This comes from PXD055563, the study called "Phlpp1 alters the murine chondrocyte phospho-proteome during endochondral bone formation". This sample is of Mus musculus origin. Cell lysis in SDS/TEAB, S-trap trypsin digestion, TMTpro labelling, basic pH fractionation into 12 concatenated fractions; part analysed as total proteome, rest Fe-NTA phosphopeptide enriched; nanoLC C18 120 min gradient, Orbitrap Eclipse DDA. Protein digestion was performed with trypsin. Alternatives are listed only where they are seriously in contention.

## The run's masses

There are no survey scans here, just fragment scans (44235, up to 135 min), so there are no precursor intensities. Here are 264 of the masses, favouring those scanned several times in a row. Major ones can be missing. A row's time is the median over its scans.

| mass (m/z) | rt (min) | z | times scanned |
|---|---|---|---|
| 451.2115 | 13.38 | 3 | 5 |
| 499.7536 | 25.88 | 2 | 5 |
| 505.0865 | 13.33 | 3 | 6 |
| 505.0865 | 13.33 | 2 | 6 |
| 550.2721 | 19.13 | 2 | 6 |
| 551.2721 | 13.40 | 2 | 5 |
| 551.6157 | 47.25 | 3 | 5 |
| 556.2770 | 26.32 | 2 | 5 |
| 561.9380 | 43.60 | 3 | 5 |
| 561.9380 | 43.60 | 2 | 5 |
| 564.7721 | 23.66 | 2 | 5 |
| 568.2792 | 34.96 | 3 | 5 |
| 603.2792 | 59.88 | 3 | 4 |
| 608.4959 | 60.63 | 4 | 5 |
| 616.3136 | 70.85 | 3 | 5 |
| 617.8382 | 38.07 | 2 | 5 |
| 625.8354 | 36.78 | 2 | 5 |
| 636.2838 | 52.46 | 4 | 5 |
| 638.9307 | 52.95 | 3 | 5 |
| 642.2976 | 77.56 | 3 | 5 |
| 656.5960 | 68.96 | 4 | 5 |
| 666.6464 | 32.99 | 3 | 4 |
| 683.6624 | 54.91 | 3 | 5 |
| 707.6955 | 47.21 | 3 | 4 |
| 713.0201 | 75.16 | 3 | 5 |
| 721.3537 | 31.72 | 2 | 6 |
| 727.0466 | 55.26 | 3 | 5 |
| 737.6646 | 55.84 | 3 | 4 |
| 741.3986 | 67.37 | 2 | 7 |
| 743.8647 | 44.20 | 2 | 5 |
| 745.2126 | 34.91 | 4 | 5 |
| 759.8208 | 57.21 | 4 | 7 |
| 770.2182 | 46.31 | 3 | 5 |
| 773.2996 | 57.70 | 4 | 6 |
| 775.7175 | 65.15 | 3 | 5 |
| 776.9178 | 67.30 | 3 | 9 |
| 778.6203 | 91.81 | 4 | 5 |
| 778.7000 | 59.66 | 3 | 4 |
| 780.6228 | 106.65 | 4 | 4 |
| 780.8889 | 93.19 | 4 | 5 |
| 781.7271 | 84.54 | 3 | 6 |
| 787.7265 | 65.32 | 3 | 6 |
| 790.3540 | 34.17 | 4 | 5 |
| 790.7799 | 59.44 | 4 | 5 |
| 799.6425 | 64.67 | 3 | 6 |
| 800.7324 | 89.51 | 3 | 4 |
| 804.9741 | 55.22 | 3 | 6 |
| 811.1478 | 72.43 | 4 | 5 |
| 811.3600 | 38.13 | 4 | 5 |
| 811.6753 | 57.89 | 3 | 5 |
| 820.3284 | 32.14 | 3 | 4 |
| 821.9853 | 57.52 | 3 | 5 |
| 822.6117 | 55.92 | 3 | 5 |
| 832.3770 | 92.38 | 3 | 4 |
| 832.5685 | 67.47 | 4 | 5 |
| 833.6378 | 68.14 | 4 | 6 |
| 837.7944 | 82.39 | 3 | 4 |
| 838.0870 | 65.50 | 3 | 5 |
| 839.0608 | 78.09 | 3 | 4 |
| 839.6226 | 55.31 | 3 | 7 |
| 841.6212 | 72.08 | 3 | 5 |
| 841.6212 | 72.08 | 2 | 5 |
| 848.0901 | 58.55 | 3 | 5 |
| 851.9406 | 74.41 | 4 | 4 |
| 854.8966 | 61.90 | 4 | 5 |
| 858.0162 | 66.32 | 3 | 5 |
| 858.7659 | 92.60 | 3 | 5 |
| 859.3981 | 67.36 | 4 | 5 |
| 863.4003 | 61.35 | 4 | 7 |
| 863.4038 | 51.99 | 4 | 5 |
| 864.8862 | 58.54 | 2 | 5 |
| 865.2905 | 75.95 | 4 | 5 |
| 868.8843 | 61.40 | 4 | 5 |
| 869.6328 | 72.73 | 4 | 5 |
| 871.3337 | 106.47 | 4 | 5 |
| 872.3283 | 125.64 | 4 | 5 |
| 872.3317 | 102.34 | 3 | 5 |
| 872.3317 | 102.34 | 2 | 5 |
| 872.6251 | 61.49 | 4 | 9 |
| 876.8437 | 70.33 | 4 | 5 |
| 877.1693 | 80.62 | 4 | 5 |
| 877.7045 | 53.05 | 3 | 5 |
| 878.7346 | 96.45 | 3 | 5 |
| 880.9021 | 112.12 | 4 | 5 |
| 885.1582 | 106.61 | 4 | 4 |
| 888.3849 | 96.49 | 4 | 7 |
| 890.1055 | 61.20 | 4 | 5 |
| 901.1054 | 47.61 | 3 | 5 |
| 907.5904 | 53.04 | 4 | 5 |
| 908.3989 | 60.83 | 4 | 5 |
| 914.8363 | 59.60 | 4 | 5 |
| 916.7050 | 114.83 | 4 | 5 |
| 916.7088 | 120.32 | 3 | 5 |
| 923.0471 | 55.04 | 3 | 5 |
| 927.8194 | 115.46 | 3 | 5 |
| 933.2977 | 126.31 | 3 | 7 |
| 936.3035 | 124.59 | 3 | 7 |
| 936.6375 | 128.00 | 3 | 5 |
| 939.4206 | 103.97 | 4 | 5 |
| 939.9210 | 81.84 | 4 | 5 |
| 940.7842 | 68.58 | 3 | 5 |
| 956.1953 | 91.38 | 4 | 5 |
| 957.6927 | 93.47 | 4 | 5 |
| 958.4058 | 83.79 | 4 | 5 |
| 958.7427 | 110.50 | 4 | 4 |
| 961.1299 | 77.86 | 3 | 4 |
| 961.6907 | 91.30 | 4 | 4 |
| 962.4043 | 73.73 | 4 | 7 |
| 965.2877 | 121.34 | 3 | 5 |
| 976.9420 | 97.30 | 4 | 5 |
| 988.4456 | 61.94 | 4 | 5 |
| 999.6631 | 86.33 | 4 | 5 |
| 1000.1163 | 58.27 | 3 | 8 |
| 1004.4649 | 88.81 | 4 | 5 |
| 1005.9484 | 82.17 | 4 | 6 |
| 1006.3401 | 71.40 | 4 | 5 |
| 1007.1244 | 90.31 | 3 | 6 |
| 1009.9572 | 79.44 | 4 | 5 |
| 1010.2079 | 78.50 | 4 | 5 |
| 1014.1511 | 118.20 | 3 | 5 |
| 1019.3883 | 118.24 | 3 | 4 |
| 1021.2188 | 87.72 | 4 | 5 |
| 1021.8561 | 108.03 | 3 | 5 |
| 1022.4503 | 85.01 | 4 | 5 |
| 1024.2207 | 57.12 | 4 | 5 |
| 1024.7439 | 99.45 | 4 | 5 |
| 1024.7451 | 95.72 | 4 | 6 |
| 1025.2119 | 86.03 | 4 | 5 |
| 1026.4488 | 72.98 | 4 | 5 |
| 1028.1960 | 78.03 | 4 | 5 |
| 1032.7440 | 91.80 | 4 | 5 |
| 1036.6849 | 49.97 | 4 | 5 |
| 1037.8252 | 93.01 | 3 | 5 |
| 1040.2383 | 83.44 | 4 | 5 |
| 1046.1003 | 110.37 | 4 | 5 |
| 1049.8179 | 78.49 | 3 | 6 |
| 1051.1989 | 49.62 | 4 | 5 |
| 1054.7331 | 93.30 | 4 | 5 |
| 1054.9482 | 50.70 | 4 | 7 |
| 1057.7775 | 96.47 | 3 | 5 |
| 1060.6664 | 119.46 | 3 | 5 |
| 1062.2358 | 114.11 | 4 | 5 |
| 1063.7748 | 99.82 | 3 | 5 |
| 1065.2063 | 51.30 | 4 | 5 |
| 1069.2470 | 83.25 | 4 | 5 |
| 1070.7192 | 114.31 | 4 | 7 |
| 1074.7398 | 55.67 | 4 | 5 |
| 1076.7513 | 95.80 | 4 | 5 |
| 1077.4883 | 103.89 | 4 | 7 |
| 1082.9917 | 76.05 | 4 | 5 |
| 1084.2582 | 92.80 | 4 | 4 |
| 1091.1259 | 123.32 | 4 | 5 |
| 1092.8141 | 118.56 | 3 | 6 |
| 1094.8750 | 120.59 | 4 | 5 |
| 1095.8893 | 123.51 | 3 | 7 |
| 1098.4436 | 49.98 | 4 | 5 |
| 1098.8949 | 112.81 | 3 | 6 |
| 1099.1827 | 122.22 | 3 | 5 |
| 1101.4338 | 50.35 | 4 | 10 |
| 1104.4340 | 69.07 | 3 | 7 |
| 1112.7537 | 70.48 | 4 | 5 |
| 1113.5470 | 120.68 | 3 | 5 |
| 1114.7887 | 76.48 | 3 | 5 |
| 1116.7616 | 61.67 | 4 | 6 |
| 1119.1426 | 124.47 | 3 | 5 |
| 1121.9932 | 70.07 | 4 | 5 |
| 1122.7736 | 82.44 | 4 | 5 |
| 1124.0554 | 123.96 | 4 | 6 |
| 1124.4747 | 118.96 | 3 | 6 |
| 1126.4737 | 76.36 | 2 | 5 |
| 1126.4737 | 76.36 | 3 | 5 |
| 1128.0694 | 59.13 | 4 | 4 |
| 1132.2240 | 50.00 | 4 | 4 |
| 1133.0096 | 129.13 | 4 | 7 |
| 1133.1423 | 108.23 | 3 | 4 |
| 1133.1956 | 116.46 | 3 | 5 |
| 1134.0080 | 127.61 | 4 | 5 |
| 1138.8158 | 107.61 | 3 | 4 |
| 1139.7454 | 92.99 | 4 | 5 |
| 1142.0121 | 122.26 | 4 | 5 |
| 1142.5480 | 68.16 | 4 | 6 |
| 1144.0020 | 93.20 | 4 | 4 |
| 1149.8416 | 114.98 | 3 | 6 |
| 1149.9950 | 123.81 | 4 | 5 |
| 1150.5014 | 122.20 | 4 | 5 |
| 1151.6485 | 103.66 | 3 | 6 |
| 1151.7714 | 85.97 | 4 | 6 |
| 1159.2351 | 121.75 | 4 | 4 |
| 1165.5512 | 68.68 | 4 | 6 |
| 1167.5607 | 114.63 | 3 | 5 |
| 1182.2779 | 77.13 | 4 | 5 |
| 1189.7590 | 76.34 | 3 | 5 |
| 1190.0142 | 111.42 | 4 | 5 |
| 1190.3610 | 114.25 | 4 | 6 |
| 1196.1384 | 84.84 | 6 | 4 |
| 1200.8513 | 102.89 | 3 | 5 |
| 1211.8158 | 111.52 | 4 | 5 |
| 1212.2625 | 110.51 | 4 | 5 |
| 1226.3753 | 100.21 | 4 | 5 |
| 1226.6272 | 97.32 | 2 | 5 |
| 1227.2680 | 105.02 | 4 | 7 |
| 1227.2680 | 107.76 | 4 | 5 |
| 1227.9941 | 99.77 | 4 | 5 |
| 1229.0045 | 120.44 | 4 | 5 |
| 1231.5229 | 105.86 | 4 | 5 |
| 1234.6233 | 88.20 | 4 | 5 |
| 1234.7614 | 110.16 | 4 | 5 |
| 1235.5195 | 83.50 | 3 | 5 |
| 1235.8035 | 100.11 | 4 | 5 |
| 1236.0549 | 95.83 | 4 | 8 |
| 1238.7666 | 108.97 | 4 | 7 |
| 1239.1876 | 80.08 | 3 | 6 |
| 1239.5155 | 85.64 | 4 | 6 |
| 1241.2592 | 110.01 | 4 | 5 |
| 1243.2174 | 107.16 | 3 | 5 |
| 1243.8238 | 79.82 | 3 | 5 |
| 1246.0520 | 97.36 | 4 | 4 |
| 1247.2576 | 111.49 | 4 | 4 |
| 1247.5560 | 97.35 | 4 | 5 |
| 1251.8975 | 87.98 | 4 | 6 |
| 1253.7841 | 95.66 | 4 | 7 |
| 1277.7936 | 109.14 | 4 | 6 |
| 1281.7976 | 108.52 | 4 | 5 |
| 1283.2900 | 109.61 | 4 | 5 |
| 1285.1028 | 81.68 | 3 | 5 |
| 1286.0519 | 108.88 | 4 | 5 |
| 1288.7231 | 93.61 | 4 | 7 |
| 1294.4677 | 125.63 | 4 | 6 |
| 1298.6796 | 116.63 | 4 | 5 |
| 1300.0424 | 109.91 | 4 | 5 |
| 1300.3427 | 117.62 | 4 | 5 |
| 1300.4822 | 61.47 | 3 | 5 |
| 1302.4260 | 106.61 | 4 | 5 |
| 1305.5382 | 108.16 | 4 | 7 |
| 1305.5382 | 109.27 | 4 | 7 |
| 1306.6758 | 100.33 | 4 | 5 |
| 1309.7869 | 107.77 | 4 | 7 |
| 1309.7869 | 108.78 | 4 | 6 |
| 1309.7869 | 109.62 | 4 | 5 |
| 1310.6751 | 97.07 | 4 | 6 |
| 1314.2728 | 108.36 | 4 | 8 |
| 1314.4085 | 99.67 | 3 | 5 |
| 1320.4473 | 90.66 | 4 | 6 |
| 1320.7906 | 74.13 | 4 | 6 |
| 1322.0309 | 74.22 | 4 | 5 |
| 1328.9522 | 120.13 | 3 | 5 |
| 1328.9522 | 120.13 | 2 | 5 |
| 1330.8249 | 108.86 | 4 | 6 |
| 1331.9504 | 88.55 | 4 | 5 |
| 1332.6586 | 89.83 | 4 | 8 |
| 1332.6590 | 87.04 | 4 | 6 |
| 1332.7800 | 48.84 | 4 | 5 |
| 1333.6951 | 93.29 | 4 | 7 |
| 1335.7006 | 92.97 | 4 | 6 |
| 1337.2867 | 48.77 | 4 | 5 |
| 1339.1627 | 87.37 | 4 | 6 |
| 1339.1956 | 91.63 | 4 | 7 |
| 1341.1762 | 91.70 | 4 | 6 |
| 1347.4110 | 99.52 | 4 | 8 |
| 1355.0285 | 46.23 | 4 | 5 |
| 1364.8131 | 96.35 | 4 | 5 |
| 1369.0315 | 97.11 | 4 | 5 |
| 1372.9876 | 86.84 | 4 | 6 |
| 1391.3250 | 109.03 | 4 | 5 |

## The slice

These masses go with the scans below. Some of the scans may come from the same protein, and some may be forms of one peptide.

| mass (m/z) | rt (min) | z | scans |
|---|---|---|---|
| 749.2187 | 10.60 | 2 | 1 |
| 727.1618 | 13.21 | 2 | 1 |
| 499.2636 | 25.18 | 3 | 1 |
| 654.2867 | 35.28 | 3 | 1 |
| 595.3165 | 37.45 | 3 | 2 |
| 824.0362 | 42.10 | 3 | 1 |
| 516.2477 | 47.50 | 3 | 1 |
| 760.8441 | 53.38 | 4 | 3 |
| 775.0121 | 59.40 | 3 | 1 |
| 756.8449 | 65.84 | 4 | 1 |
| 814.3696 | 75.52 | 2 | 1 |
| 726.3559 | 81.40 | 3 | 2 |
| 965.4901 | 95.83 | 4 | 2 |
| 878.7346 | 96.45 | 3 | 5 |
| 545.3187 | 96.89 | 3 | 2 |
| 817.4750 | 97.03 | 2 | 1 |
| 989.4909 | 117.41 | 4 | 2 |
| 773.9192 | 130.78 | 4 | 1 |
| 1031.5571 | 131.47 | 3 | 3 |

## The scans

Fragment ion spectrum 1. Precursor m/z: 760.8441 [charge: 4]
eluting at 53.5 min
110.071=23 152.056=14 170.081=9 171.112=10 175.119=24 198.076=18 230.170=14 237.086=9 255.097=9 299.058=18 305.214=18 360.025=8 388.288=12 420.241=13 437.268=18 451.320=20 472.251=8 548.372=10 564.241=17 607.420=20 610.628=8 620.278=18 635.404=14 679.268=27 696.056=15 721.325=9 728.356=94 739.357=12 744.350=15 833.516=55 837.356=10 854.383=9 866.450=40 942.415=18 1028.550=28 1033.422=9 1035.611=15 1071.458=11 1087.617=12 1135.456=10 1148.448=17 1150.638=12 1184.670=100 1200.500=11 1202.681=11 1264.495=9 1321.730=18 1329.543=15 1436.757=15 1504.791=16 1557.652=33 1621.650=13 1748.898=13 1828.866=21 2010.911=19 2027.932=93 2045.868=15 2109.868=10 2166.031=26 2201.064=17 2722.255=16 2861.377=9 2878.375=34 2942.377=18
Assignment: [Acetyl]-SSLREEM[Oxidation]DEEELDHPNAS[Phospho]PEK[TMTpro]R - high, 90%
Identified fragments:
y1+ 175.119
y2+ 607.420
y4+ 833.516
b6+ 744.350
b9+ 1135.456
b10+ 1264.495
b13+ 1621.650
y7-H3PO4+ 1087.617
y8-H3PO4+ 1184.670
y9-H3PO4+ 1321.730
y10-H3PO4+ 1436.757
b8-CH4SO+ 942.415
b9-CH4SO+ 1071.458
b10-CH4SO+ 1200.500
b11-CH4SO+ 1329.543
b13-CH4SO+ 1557.652
b18-H3PO4+ 2109.868
imm(H) 110.071
intact tag 305.214

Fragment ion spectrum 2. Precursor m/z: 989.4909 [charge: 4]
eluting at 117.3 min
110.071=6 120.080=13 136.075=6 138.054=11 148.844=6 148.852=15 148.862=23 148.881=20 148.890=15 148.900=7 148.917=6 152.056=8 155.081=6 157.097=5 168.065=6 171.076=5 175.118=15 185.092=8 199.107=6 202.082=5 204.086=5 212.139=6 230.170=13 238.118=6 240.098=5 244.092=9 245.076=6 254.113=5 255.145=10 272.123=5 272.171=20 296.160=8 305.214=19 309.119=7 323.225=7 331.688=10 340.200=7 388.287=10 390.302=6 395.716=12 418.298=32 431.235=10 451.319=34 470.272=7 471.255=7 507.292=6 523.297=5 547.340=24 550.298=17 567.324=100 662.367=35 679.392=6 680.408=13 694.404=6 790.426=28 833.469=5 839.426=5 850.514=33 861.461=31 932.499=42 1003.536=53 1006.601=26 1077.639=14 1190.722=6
Assignment: none found

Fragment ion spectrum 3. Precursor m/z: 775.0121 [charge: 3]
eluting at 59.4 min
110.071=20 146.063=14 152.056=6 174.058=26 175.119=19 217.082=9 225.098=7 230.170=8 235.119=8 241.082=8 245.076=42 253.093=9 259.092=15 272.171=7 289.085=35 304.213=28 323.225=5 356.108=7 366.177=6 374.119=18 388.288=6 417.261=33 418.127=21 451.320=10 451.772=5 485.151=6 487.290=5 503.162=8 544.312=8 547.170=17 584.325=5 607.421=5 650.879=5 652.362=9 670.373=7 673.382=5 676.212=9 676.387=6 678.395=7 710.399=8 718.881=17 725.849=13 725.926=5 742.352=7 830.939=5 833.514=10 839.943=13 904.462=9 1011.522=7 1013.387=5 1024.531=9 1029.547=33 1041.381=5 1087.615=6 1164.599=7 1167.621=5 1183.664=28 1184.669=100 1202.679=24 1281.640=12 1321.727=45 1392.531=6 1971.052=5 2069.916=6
Compared with scan 1, the neutral mass is about 717.33 Da lighter. Shared peaks include scan 1's y1+, y2+ and y4+. Shifted by that mass: scan 1's b9+ to 418.127 (b3+ here), b10+ to 547.170 (b4+ here).
Assignment: [Acetyl]-MDEEELDHPNAS[Phospho]PEK[TMTpro]R - very high, 99%
Identified fragments:
y1+ 175.119
y2+ 607.421
y2++ 304.213
y4+ 833.514
y4++ 417.261
b1+ 174.058
b2+ 289.085
b3+ 418.127
b4+ 547.170
b5+ 676.212
b8+ 1041.381
y5-H3PO4++ 451.772
y6-H3PO4++ 487.290
y7-H3PO4+ 1087.615
y7-H3PO4++ 544.312
y8-H3PO4+ 1184.669
y9-H3PO4+ 1321.727
y10-H3PO4++ 718.881
y12-H3PO4++ 839.943
y13-H3PO4++ 904.462
b12-H3PO4+ 1392.531
a1+ 146.063
a8+ 1013.387
p-H3PO4+++ 742.352
int. DE-CO 217.082
int. DH-CO 225.098
int. HP 235.119
int. EE-H2O 241.082
int. DE 245.076
int. DH 253.093
int. EE 259.092
int. DEE-H2O 356.108
int. LDH 366.177
int. DEE 374.119
int. DEEE 503.162
imm(H) 110.071

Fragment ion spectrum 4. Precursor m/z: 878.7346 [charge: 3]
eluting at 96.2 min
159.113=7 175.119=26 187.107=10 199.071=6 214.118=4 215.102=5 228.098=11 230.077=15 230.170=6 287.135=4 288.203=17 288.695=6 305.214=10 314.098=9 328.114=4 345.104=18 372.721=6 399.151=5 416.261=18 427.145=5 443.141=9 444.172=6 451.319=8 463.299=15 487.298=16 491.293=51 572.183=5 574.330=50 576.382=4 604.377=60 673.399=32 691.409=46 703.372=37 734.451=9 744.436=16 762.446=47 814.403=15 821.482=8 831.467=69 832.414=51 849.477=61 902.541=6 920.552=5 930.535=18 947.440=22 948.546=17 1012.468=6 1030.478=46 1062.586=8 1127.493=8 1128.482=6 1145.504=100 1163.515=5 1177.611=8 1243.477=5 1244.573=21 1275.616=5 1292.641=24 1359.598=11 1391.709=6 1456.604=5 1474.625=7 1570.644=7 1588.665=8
Assignment: [TMTpro]-WLSASVNDDVDT[Phospho]DEESAQLR - very high, 99%
Identified fragments:
y1+ 175.119
y2+ 288.203
y3+ 416.261
y4+ 487.298
y5+ 574.330
y6+ 703.372
y7+ 832.414
y8+ 947.440
y10+ 1243.477
b1+ 491.293
b2+ 604.377
b3+ 691.409
b4+ 762.446
b5+ 849.477
b6+ 948.546
b7+ 1062.586
b8+ 1177.611
b9+ 1292.641
b10+ 1391.709
y7-H2O+ 814.403
y9-H3PO4+ 1030.478
y10-H3PO4+ 1145.504
y11-H3PO4+ 1244.573
y12-H3PO4+ 1359.598
y13-H3PO4+ 1474.625
y14-H3PO4+ 1588.665
b3-H2O+ 673.399
b4-H2O+ 744.436
b5-H2O+ 831.467
b6-H2O+ 930.535
b9-NH3+ 1275.616
a1+ 463.299
a2+ 576.382
a4+ 734.451
a5+ 821.482
a6+ 920.552
int. SV-CO 159.113
int. SV 187.107
int. VN 214.118
int. DV 215.102
int. ND 230.077
int. SAQ 287.135
int. NDD 345.104
int. VNDD 444.172
intact tag 305.214

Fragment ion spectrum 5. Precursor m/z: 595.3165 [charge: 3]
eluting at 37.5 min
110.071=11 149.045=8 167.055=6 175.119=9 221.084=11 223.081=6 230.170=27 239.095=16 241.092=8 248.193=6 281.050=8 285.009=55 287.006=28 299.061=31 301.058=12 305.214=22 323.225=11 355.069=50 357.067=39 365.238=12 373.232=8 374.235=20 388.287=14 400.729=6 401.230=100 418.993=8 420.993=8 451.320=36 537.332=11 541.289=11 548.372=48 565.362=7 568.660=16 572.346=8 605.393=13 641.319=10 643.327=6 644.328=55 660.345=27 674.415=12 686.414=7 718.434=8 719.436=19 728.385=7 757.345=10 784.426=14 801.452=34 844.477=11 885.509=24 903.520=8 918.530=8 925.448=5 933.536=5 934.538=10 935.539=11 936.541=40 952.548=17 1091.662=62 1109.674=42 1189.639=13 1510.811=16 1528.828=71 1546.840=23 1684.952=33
Assignment: [TMTpro]-QRPDPNS[Phospho]GPK[TMTpro] - very high, 99%
Identified fragments:
y1+ 451.320
y2+ 548.372
y3+ 605.393
b4+ 801.452
b4++ 401.230
y4-H3PO4+ 674.415
y6-H3PO4+ 885.509
b2-NH3+ 572.346
b4-NH3+ 784.426
b7-H3PO4++ 541.289
intact tag 305.214

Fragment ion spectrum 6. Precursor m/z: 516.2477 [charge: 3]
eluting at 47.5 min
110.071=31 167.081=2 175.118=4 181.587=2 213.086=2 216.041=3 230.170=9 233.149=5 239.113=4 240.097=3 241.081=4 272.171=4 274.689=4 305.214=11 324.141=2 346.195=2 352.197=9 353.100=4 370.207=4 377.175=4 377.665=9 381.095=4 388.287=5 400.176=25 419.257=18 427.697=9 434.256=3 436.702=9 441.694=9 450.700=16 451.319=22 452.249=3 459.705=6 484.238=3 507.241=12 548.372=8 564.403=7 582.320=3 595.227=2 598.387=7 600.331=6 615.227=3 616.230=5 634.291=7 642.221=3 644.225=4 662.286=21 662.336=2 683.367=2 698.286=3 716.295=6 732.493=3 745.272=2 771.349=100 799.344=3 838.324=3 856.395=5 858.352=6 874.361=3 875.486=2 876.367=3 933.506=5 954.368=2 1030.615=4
Assignment: not identified

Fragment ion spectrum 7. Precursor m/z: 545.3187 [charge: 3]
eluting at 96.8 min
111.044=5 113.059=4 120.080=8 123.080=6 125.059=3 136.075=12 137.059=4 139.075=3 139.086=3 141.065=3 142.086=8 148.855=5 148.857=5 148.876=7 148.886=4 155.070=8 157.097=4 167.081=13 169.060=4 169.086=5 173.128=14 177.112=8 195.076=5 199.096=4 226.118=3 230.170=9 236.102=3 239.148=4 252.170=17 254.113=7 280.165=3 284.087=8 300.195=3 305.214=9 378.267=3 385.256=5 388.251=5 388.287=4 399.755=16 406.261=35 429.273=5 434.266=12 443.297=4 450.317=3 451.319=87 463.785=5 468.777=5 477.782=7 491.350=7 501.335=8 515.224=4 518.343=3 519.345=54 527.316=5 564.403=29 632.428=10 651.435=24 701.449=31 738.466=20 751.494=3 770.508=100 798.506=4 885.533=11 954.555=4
Assignment: [TMTpro]-TLLS[Phospho]PSSIK[TMTpro] - very high, 99%
Identified fragments:
y1+ 451.319
y2+ 564.403
y3+ 651.435
y4+ 738.466
b1+ 406.261
b2+ 519.345
b3+ 632.428
b2-H2O+ 501.335
b4-H3PO4+ 701.449
b5-H3PO4+ 798.506
b6-H3PO4+ 885.533
a1+ 378.267
a2+ 491.350
intact tag 305.214

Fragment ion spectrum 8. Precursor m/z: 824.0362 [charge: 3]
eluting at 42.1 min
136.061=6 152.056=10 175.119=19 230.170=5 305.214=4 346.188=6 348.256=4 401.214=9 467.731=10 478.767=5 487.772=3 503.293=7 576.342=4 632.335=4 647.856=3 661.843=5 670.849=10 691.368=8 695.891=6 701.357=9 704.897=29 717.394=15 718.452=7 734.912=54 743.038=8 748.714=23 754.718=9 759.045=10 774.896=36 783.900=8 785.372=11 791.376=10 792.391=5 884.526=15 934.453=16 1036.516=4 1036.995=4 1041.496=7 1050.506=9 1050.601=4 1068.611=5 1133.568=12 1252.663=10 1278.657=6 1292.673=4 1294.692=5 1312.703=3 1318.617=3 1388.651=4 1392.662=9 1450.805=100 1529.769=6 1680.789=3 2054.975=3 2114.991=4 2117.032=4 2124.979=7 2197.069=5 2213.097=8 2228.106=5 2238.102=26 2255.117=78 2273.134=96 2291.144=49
Assignment: [TMTpro]-RDDQDEVSS[Phospho]VRS[Phospho]EGGTIR - low, 50%; alternatively [TMTpro]-RDDQDEVS[Phospho]SVRS[Phospho]EGGTIR - very low, 35%
Too few site-determining ions to place the modification firmly.
Identified fragments (best match):
y1+ 175.119
y5+ 503.293
y6+ 632.335
b2+ 576.342
b3+ 691.368
b3++ 346.188
b5+ 934.453
b5++ 467.731
y7-H3PO4+ 701.357
y9-H3PO4++ 478.767
b4-H2O++ 401.214
b9-H3PO4+ 1318.617
p-H3PO4+++ 791.376
intact tag 305.214

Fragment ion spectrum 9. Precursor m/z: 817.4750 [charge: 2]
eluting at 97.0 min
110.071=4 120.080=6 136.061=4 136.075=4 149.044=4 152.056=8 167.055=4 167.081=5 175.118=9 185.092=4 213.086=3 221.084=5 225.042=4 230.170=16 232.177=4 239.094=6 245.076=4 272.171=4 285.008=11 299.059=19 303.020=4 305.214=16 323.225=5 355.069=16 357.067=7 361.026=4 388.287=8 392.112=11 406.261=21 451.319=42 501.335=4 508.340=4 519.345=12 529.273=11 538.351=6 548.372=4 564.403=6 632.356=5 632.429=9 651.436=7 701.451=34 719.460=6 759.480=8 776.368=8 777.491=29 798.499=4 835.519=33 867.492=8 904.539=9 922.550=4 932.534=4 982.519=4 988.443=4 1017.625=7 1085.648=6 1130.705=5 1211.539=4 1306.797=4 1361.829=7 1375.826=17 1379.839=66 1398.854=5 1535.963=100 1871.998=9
The same neutral mass as scan 7, at another charge and at about the same time. Recurring here: that scan's b1+, b2+, b3+, y1+, y2+ and y3+.
Assignment: [TMTpro]-TLLS[Phospho]PSSIK[TMTpro] - very high, 98%
Identified fragments:
y1+ 451.319
y2+ 564.403
y3+ 651.436
y5+ 835.519
b1+ 406.261
b2+ 519.345
b3+ 632.429
y6-H3PO4+ 904.539
y7-H3PO4+ 1017.625
y8-H3PO4+ 1130.705
b2-H2O+ 501.335
b4-H3PO4+ 701.451
b5-H3PO4+ 798.499
b8-H3PO4+ 1085.648
intact tag 305.214

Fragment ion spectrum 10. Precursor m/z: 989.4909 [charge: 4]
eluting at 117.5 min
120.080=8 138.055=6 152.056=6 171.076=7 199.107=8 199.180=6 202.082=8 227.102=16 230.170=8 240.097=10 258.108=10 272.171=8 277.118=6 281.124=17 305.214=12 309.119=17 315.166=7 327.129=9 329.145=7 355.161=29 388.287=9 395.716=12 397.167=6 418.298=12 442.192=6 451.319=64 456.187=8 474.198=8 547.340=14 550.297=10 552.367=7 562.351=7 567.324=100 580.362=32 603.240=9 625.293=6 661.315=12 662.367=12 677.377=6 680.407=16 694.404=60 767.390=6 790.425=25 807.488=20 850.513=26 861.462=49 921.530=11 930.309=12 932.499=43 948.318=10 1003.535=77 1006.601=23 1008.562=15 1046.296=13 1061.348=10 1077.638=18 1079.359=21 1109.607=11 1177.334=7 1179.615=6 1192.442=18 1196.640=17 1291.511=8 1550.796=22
Assignment: no peptide assigned

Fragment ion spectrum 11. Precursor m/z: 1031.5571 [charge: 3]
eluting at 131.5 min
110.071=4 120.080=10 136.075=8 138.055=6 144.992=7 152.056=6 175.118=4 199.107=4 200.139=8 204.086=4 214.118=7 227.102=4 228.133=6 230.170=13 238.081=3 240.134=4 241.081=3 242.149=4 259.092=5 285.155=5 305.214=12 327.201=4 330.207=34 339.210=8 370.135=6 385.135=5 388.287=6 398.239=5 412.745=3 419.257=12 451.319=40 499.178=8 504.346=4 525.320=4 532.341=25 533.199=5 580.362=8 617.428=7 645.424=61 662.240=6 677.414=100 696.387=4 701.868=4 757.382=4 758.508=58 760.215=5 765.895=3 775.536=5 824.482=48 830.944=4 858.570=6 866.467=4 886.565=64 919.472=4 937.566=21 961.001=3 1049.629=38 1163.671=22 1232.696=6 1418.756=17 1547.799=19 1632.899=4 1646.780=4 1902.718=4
Assignment: [TMTpro]-NLLLQYNS[Phospho]GEELAVNIIFPEK[TMTpro] - very high, 99%
Identified fragments:
y1+ 451.319
y2+ 580.362
y3+ 677.414
y3++ 339.210
y4+ 824.482
y4++ 412.745
y5+ 937.566
b1+ 419.257
b2+ 532.341
b3+ 645.424
b4+ 758.508
b5+ 886.565
b6+ 1049.629
b7+ 1163.671
y3-H2O++ 330.207
b8-H3PO4+ 1232.696
b10-H3PO4+ 1418.756
b11-H3PO4+ 1547.799
a2+ 504.346
a3+ 617.428
a5+ 858.570
int. PE-CO 199.107
int. NI-CO 200.139
int. VN 214.118
int. PE 227.102
int. NI 228.133
int. EE-H2O 241.081
int. LQ 242.149
int. EE 259.092
int. AVN 285.155
int. VNI 327.201
int. LAVN 398.239
imm(F) 120.080
imm(Y) 136.075
intact tag 305.214

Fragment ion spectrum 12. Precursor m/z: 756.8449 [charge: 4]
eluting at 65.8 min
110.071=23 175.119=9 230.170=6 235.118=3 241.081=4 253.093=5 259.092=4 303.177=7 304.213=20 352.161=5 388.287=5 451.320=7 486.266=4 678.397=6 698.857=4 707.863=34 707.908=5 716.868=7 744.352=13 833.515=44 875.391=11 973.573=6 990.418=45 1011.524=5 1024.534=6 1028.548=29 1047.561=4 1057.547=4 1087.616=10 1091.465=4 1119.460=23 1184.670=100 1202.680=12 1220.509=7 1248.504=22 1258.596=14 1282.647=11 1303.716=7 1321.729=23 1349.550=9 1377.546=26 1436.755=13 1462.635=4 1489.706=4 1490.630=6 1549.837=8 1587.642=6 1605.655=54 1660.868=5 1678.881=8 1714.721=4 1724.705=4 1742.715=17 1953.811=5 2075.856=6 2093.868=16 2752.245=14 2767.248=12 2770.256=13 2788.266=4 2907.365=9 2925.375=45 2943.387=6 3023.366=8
Against scan 1, the neutral mass is about 16.00 Da lighter. Shared peaks include scan 1's b6+, y1+ and y4+. Shifted by that mass: scan 1's b9+ to 1119.460, b10+ to 1248.504, b13+ to 1605.655.
Assignment: [Acetyl]-SSLREEMDEEELDHPNAS[Phospho]PEK[TMTpro]R - very high, 99%
Identified fragments:
y1+ 175.119
y2++ 304.213
y4+ 833.515
y8+ 1282.647
b4+ 486.266
b6+ 744.352
b7+ 875.391
b8+ 990.418
b9+ 1119.460
b10+ 1248.504
b11+ 1377.546
b12+ 1490.630
b13+ 1605.655
b14+ 1742.715
b16+ 1953.811
y6-H3PO4+ 973.573
y7-H3PO4+ 1087.616
y8-H3PO4+ 1184.670
y9-H3PO4+ 1321.729
y10-H3PO4+ 1436.755
y11-H3PO4+ 1549.837
y12-H3PO4+ 1678.881
b13-H2O+ 1587.642
b14-H2O+ 1724.705
b18-H3PO4+ 2093.868
b21-H3PO4+ 2752.245
a9+ 1091.465
a10+ 1220.509
a11+ 1349.550
a12+ 1462.635
a14+ 1714.721
int. HP 235.118
int. EE-H2O 241.081
int. DH 253.093
int. EE 259.092
imm(H) 110.071

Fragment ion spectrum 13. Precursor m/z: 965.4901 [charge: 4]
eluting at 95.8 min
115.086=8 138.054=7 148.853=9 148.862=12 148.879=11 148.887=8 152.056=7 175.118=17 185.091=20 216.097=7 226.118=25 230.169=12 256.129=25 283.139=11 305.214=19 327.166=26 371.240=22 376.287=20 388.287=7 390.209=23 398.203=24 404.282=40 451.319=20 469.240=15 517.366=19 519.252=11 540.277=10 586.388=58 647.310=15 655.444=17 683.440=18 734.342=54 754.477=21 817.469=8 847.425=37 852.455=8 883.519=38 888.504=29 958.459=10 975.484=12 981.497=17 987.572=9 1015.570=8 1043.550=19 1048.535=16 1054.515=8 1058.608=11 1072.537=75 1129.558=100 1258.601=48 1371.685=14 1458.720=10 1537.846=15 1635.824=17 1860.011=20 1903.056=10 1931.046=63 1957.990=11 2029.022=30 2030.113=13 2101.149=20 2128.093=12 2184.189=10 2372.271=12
Assignment: [TMTpro]-VLS[Phospho]PAEC[Carbamidomethyl]PQLRPPGAAVATTSLEGPQLSQESQR - very high, 99%
Identified fragments:
y1+ 175.118
y3+ 390.209
y4+ 519.252
y5+ 647.310
y6+ 734.342
y7+ 847.425
y8+ 975.484
y9+ 1072.537
y10+ 1129.558
y11+ 1258.601
y12+ 1371.685
y13+ 1458.720
b1+ 404.282
b2+ 517.366
b5+ 852.455
b6+ 981.497
b11+ 1635.824
b15+ 1957.990
b16+ 2029.022
b17+ 2128.093
y8-NH3+ 958.459
b3-H3PO4+ 586.388
b4-H3PO4+ 683.440
b5-H3PO4+ 754.477
b6-H3PO4+ 883.519
b7-H3PO4+ 1043.550
b11-H3PO4+ 1537.846
b15-H3PO4+ 1860.011
b16-H3PO4+ 1931.046
b17-H3PO4+ 2030.113
b17-H3PO4++ 1015.570
b18-H3PO4+ 2101.149
a1+ 376.287
int. SQ 216.097
int. PQ 226.118
int. GPQ 283.139
intact tag 305.214

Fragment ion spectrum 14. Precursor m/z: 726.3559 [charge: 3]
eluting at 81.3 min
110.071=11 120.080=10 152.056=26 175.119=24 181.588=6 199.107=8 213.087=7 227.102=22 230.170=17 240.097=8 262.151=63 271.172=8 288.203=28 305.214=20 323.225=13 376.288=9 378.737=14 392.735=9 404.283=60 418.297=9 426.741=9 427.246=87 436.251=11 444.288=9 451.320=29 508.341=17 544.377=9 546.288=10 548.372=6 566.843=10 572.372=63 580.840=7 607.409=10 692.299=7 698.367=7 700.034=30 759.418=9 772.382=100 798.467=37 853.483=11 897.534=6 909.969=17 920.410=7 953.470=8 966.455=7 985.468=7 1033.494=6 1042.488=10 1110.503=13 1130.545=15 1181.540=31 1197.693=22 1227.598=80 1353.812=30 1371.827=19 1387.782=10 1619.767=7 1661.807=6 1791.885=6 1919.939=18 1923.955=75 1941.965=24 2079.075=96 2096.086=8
Assignment: [TMTpro]-VPAPEVAS[Phospho]GPDPEEEIR isolated at M+1 - very high, 99%
Identified fragments:
y1+ 175.119
y2+ 288.203
y4+ 546.288
y6+ 772.382
b1+ 404.283
b3+ 572.372
b5+ 798.467
b6+ 897.534
y8-H2O+ 966.455
y10-H3PO4+ 1110.503
y11-H3PO4+ 1181.540
a1+ 376.288
a3+ 544.377
intact tag 305.214

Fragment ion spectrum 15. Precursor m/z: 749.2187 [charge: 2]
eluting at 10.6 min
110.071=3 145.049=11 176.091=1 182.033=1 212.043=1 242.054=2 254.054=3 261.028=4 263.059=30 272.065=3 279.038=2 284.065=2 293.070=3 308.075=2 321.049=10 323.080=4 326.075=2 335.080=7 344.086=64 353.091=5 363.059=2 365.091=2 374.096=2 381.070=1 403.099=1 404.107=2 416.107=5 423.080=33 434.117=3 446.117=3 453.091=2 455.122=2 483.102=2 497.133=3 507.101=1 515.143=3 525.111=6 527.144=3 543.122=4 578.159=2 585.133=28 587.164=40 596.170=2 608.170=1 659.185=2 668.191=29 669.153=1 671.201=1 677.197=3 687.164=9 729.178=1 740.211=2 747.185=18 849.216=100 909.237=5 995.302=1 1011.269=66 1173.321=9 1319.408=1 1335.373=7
Assignment: no confident match

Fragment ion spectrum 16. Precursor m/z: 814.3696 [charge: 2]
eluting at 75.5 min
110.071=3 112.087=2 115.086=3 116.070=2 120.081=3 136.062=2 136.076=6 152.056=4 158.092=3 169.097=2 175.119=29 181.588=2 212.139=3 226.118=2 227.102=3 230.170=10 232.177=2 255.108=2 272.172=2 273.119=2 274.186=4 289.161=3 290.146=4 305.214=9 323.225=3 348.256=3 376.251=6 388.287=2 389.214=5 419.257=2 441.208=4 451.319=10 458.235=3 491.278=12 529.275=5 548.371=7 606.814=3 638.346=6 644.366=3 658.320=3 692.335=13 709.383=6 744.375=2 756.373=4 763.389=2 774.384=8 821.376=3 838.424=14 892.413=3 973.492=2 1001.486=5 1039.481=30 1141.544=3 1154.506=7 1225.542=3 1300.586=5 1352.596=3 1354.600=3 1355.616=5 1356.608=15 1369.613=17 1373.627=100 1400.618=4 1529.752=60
Assignment: [TMTpro]-ADFAEYAS[Phospho]VDR - very high, 99%
Identified fragments:
y1+ 175.119
y2+ 290.146
y3+ 389.214
b1+ 376.251
b2+ 491.278
b3+ 638.346
b4+ 709.383
b5+ 838.424
b6+ 1001.486
y1-NH3+ 158.092
y2-NH3+ 273.119
y4-H3PO4+ 458.235
y5-H3PO4+ 529.275
y6-H3PO4+ 692.335
y7-H3PO4+ 821.376
y8-H3PO4+ 892.413
y9-H3PO4+ 1039.481
y10-H3PO4+ 1154.506
b8-H3PO4+ 1141.544
a1+ 348.256
a6+ 973.492
imm(R-NH3) 112.087
imm(F) 120.081
imm(Y) 136.076
intact tag 305.214

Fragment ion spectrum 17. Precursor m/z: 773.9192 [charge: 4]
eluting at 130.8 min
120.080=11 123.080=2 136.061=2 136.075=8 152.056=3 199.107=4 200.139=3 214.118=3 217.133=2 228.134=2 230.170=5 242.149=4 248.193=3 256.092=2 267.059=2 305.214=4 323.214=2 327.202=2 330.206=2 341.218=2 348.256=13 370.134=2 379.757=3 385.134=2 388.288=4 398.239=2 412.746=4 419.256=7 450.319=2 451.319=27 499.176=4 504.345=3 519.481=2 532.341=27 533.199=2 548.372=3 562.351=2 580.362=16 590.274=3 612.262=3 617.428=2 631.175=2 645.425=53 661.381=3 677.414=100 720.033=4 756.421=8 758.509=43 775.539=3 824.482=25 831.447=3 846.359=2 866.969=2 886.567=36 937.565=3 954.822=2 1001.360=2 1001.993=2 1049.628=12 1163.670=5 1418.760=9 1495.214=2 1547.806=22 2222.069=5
The same neutral mass as scan 11, in a different charge state. Recurring here: scan 11's b6+, b7+, y1+, y2+, y3+, y4+, y4++ and y5+.
Assignment: [TMTpro]-NLLLQYNS[Phospho]GEELAVNIIFPEK[TMTpro] - very high, 99%
Identified fragments:
y1+ 451.319
y2+ 580.362
y3+ 677.414
y4+ 824.482
y4++ 412.746
y5+ 937.565
b1+ 419.256
b2+ 532.341
b3+ 645.425
b4+ 758.509
b5+ 886.567
b6+ 1049.628
b7+ 1163.670
y2-H2O+ 562.351
y3-H2O++ 330.206
b10-H3PO4+ 1418.760
b11-H3PO4+ 1547.806
a2+ 504.345
a3+ 617.428
int. NI-CO 200.139
int. VN 214.118
int. NI 228.134
int. LQ 242.149
int. VNI 327.202
int. NII 341.218
int. LAVN 398.239
imm(F) 120.080
imm(Y) 136.075
intact tag 305.214

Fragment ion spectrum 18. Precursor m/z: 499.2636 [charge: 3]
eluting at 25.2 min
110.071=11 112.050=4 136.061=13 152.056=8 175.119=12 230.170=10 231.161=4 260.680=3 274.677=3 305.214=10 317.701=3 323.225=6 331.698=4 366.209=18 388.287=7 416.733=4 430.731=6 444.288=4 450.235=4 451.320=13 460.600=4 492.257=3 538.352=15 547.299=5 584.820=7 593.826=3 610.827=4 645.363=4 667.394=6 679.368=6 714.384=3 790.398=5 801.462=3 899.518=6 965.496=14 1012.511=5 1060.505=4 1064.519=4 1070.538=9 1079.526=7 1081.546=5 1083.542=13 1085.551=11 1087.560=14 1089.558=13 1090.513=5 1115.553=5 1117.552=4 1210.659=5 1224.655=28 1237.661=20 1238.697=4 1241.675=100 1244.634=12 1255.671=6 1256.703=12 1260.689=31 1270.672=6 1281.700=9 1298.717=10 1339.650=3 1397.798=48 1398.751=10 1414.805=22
Assignment: [TMTpro]-RSNS[Phospho]ESK[TMTpro] - high, 90%
Identified fragments:
y1+ 451.320
y2+ 538.352
y3+ 667.394
b1++ 231.161
b2++ 274.677
b3++ 331.698
b3-NH3+ 645.363
b4-H3PO4++ 366.209
b5-H3PO4++ 430.731
intact tag 305.214

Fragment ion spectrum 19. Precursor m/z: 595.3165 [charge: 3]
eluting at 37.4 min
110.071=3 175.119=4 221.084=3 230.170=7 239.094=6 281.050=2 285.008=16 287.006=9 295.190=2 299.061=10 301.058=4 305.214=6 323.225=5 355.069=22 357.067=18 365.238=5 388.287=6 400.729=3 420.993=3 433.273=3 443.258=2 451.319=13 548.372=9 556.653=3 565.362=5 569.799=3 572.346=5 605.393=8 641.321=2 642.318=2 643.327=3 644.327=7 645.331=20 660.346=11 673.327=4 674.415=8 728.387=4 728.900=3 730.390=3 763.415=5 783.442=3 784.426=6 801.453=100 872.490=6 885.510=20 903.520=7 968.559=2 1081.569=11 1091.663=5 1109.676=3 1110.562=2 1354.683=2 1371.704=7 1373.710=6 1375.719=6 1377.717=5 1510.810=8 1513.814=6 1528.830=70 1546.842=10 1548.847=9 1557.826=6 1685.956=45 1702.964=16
The same precursor as scan 5 and at about the same time. Shared peaks include scan 5's b4+, y1+, y2+ and y3+.
Assignment: [TMTpro]-QRPDPNS[Phospho]GPK[TMTpro] - very high, 99%
Identified fragments:
y1+ 451.319
y2+ 548.372
y3+ 605.393
b1+ 433.273
b2++ 295.190
b4+ 801.453
y4-H3PO4+ 674.415
y6-H3PO4+ 885.510
y6-H3PO4++ 443.258
b2-NH3+ 572.346
b4-H2O+ 783.442
b4-NH3+ 784.426
b7-H3PO4+ 1081.569
b8-H3PO4++ 569.799
intact tag 305.214

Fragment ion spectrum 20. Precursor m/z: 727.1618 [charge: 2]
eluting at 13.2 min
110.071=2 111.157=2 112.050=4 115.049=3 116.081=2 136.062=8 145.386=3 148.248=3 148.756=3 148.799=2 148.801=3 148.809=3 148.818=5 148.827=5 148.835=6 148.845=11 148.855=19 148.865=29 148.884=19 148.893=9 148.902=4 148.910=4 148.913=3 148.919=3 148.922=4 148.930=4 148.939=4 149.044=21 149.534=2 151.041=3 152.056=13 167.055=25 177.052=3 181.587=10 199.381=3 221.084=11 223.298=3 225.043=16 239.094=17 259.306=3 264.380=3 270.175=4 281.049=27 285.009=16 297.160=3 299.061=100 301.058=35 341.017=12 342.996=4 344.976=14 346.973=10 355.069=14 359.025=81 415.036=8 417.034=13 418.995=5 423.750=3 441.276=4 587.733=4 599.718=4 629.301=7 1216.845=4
Assignment: unassigned

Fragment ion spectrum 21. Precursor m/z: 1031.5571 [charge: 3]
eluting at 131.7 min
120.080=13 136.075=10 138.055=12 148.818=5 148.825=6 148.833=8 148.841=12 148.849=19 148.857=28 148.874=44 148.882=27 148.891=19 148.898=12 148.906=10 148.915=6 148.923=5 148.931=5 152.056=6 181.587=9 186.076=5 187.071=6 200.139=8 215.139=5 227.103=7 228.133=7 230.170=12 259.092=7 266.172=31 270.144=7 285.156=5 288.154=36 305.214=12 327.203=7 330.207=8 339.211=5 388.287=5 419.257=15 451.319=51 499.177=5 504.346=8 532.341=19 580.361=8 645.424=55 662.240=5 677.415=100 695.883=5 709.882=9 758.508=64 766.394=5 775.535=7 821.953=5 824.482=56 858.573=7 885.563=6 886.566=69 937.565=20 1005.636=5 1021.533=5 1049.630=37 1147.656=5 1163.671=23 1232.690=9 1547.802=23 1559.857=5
Same precursor as scan 11 and at about the same time. Recurring here: scan 11's b6+, b7+, y1+, y2+, y3+, y3++, y4+ and y5+.
Assignment: [TMTpro]-NLLLQYNS[Phospho]GEELAVNIIFPEK[TMTpro] - very high, 99%
Identified fragments:
y1+ 451.319
y2+ 580.361
y3+ 677.415
y3++ 339.211
y4+ 824.482
y5+ 937.565
b1+ 419.257
b2+ 532.341
b3+ 645.424
b4+ 758.508
b5+ 886.566
b6+ 1049.630
b7+ 1163.671
y3-H2O++ 330.207
y7-NH3+ 1147.656
b8-H3PO4+ 1232.690
b11-H3PO4+ 1547.802
a2+ 504.346
a5+ 858.573
int. GE 187.071
int. NI-CO 200.139
int. PE 227.103
int. NI 228.133
int. EE 259.092
int. AVN 285.156
int. VNI 327.203
imm(F) 120.080
imm(Y) 136.075
intact tag 305.214

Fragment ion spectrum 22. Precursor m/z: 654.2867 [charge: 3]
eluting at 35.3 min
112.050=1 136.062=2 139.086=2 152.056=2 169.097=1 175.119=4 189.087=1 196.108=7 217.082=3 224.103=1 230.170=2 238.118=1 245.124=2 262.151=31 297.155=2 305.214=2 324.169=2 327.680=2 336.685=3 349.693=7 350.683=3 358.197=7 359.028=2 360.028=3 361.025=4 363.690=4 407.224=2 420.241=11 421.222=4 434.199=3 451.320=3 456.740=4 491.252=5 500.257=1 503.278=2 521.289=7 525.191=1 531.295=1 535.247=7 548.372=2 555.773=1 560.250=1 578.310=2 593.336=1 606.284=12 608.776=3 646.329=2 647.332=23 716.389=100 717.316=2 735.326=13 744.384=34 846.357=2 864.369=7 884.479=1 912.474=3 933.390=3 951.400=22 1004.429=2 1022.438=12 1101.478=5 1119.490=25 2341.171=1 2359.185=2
Assignment: [TMTpro]-DTGS[Phospho]PPASEEATGDSR - very high, 99%
Identified fragments:
y1+ 175.119
y2+ 262.151
y4+ 434.199
y5+ 535.247
y6+ 606.284
y7+ 735.326
y8+ 864.369
y9+ 951.400
y10+ 1022.438
y11+ 1119.490
y11++ 560.250
y12++ 608.776
b1+ 420.241
b2+ 521.289
b3+ 578.310
y2-NH3+ 245.124
y7-H2O+ 717.316
y8-H2O+ 846.357
y9-H2O+ 933.390
y10-H2O+ 1004.429
y11-H2O+ 1101.478
b2-H2O+ 503.278
b4-H3PO4+ 647.332
b5-H3PO4+ 744.384
b7-H3PO4+ 912.474
int. PA 169.097
int. SE-CO 189.087
int. SE 217.082
intact tag 305.214

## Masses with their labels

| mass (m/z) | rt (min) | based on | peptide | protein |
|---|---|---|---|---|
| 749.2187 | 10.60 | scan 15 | unassigned | - |
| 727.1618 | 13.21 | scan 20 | unassigned | - |
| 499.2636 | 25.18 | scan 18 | [TMTpro]-RSNS[Phospho]ESK[TMTpro] | Larp1b |
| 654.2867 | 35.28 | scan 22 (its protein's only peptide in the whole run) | [TMTpro]-DTGS[Phospho]PPASEEATGDSR | Itfg2 (rests on one peptide) |
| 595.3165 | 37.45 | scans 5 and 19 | [TMTpro]-QRPDPNS[Phospho]GPK[TMTpro] | Slc38a10 |
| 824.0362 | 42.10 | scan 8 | [TMTpro]-RDDQDEVSS[Phospho]VRS[Phospho]EGGTIR (site uncertain) | Larp1b |
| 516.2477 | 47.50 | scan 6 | unassigned | - |
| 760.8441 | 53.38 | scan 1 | [Acetyl]-SSLREEM[Oxidation]DEEELDHPNAS[Phospho]PEK[TMTpro]R | Dhx32 |
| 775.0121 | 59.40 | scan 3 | [Acetyl]-MDEEELDHPNAS[Phospho]PEK[TMTpro]R | Dhx32 (or a close relative) |
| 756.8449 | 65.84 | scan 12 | [Acetyl]-SSLREEMDEEELDHPNAS[Phospho]PEK[TMTpro]R | Dhx32 |
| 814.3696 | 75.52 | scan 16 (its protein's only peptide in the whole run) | [TMTpro]-ADFAEYAS[Phospho]VDR | Pag1 (rests on one peptide) |
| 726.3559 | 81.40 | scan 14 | [TMTpro]-VPAPEVAS[Phospho]GPDPEEEIR isolated at M+1 | Kank2 |
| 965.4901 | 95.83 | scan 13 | [TMTpro]-VLS[Phospho]PAEC[Carbamidomethyl]PQLRPPGAAVATTSLEGPQLSQESQR | Kank2 |
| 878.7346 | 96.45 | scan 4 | [TMTpro]-WLSASVNDDVDT[Phospho]DEESAQLR | Helb |
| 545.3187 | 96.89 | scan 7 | [TMTpro]-TLLS[Phospho]PSSIK[TMTpro] | Zfhx3 |
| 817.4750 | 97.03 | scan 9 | [TMTpro]-TLLS[Phospho]PSSIK[TMTpro] | Zfhx3 |
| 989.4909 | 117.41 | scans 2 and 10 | unassigned | - |
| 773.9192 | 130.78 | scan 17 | [TMTpro]-NLLLQYNS[Phospho]GEELAVNIIFPEK[TMTpro] | Dlk1 |
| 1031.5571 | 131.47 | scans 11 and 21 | [TMTpro]-NLLLQYNS[Phospho]GEELAVNIIFPEK[TMTpro] | Dlk1 |

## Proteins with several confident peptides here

- Scans 1, 3 and 12: 2 peptides of Isoform 2 of Putative pre-mRNA-splicing factor ATP-dependent RNA helicase DHX32 (Dhx32, Q8BZS9-2). These scans cover residues 2-23 of its 751 residues. 1 of the peptides could also come from a close relative.
- Scans 8 and 18: 2 peptides of La ribonucleoprotein 1B (Larp1b, F6U5V1). These scans cover residues 245-251 and 334-351 of its 541 residues.
- Scans 13 and 14: 2 peptides of KN motif and ankyrin repeat domain-containing protein 2 (Kank2, Q8BX02). These scans cover residues 530-579 of its 843 residues.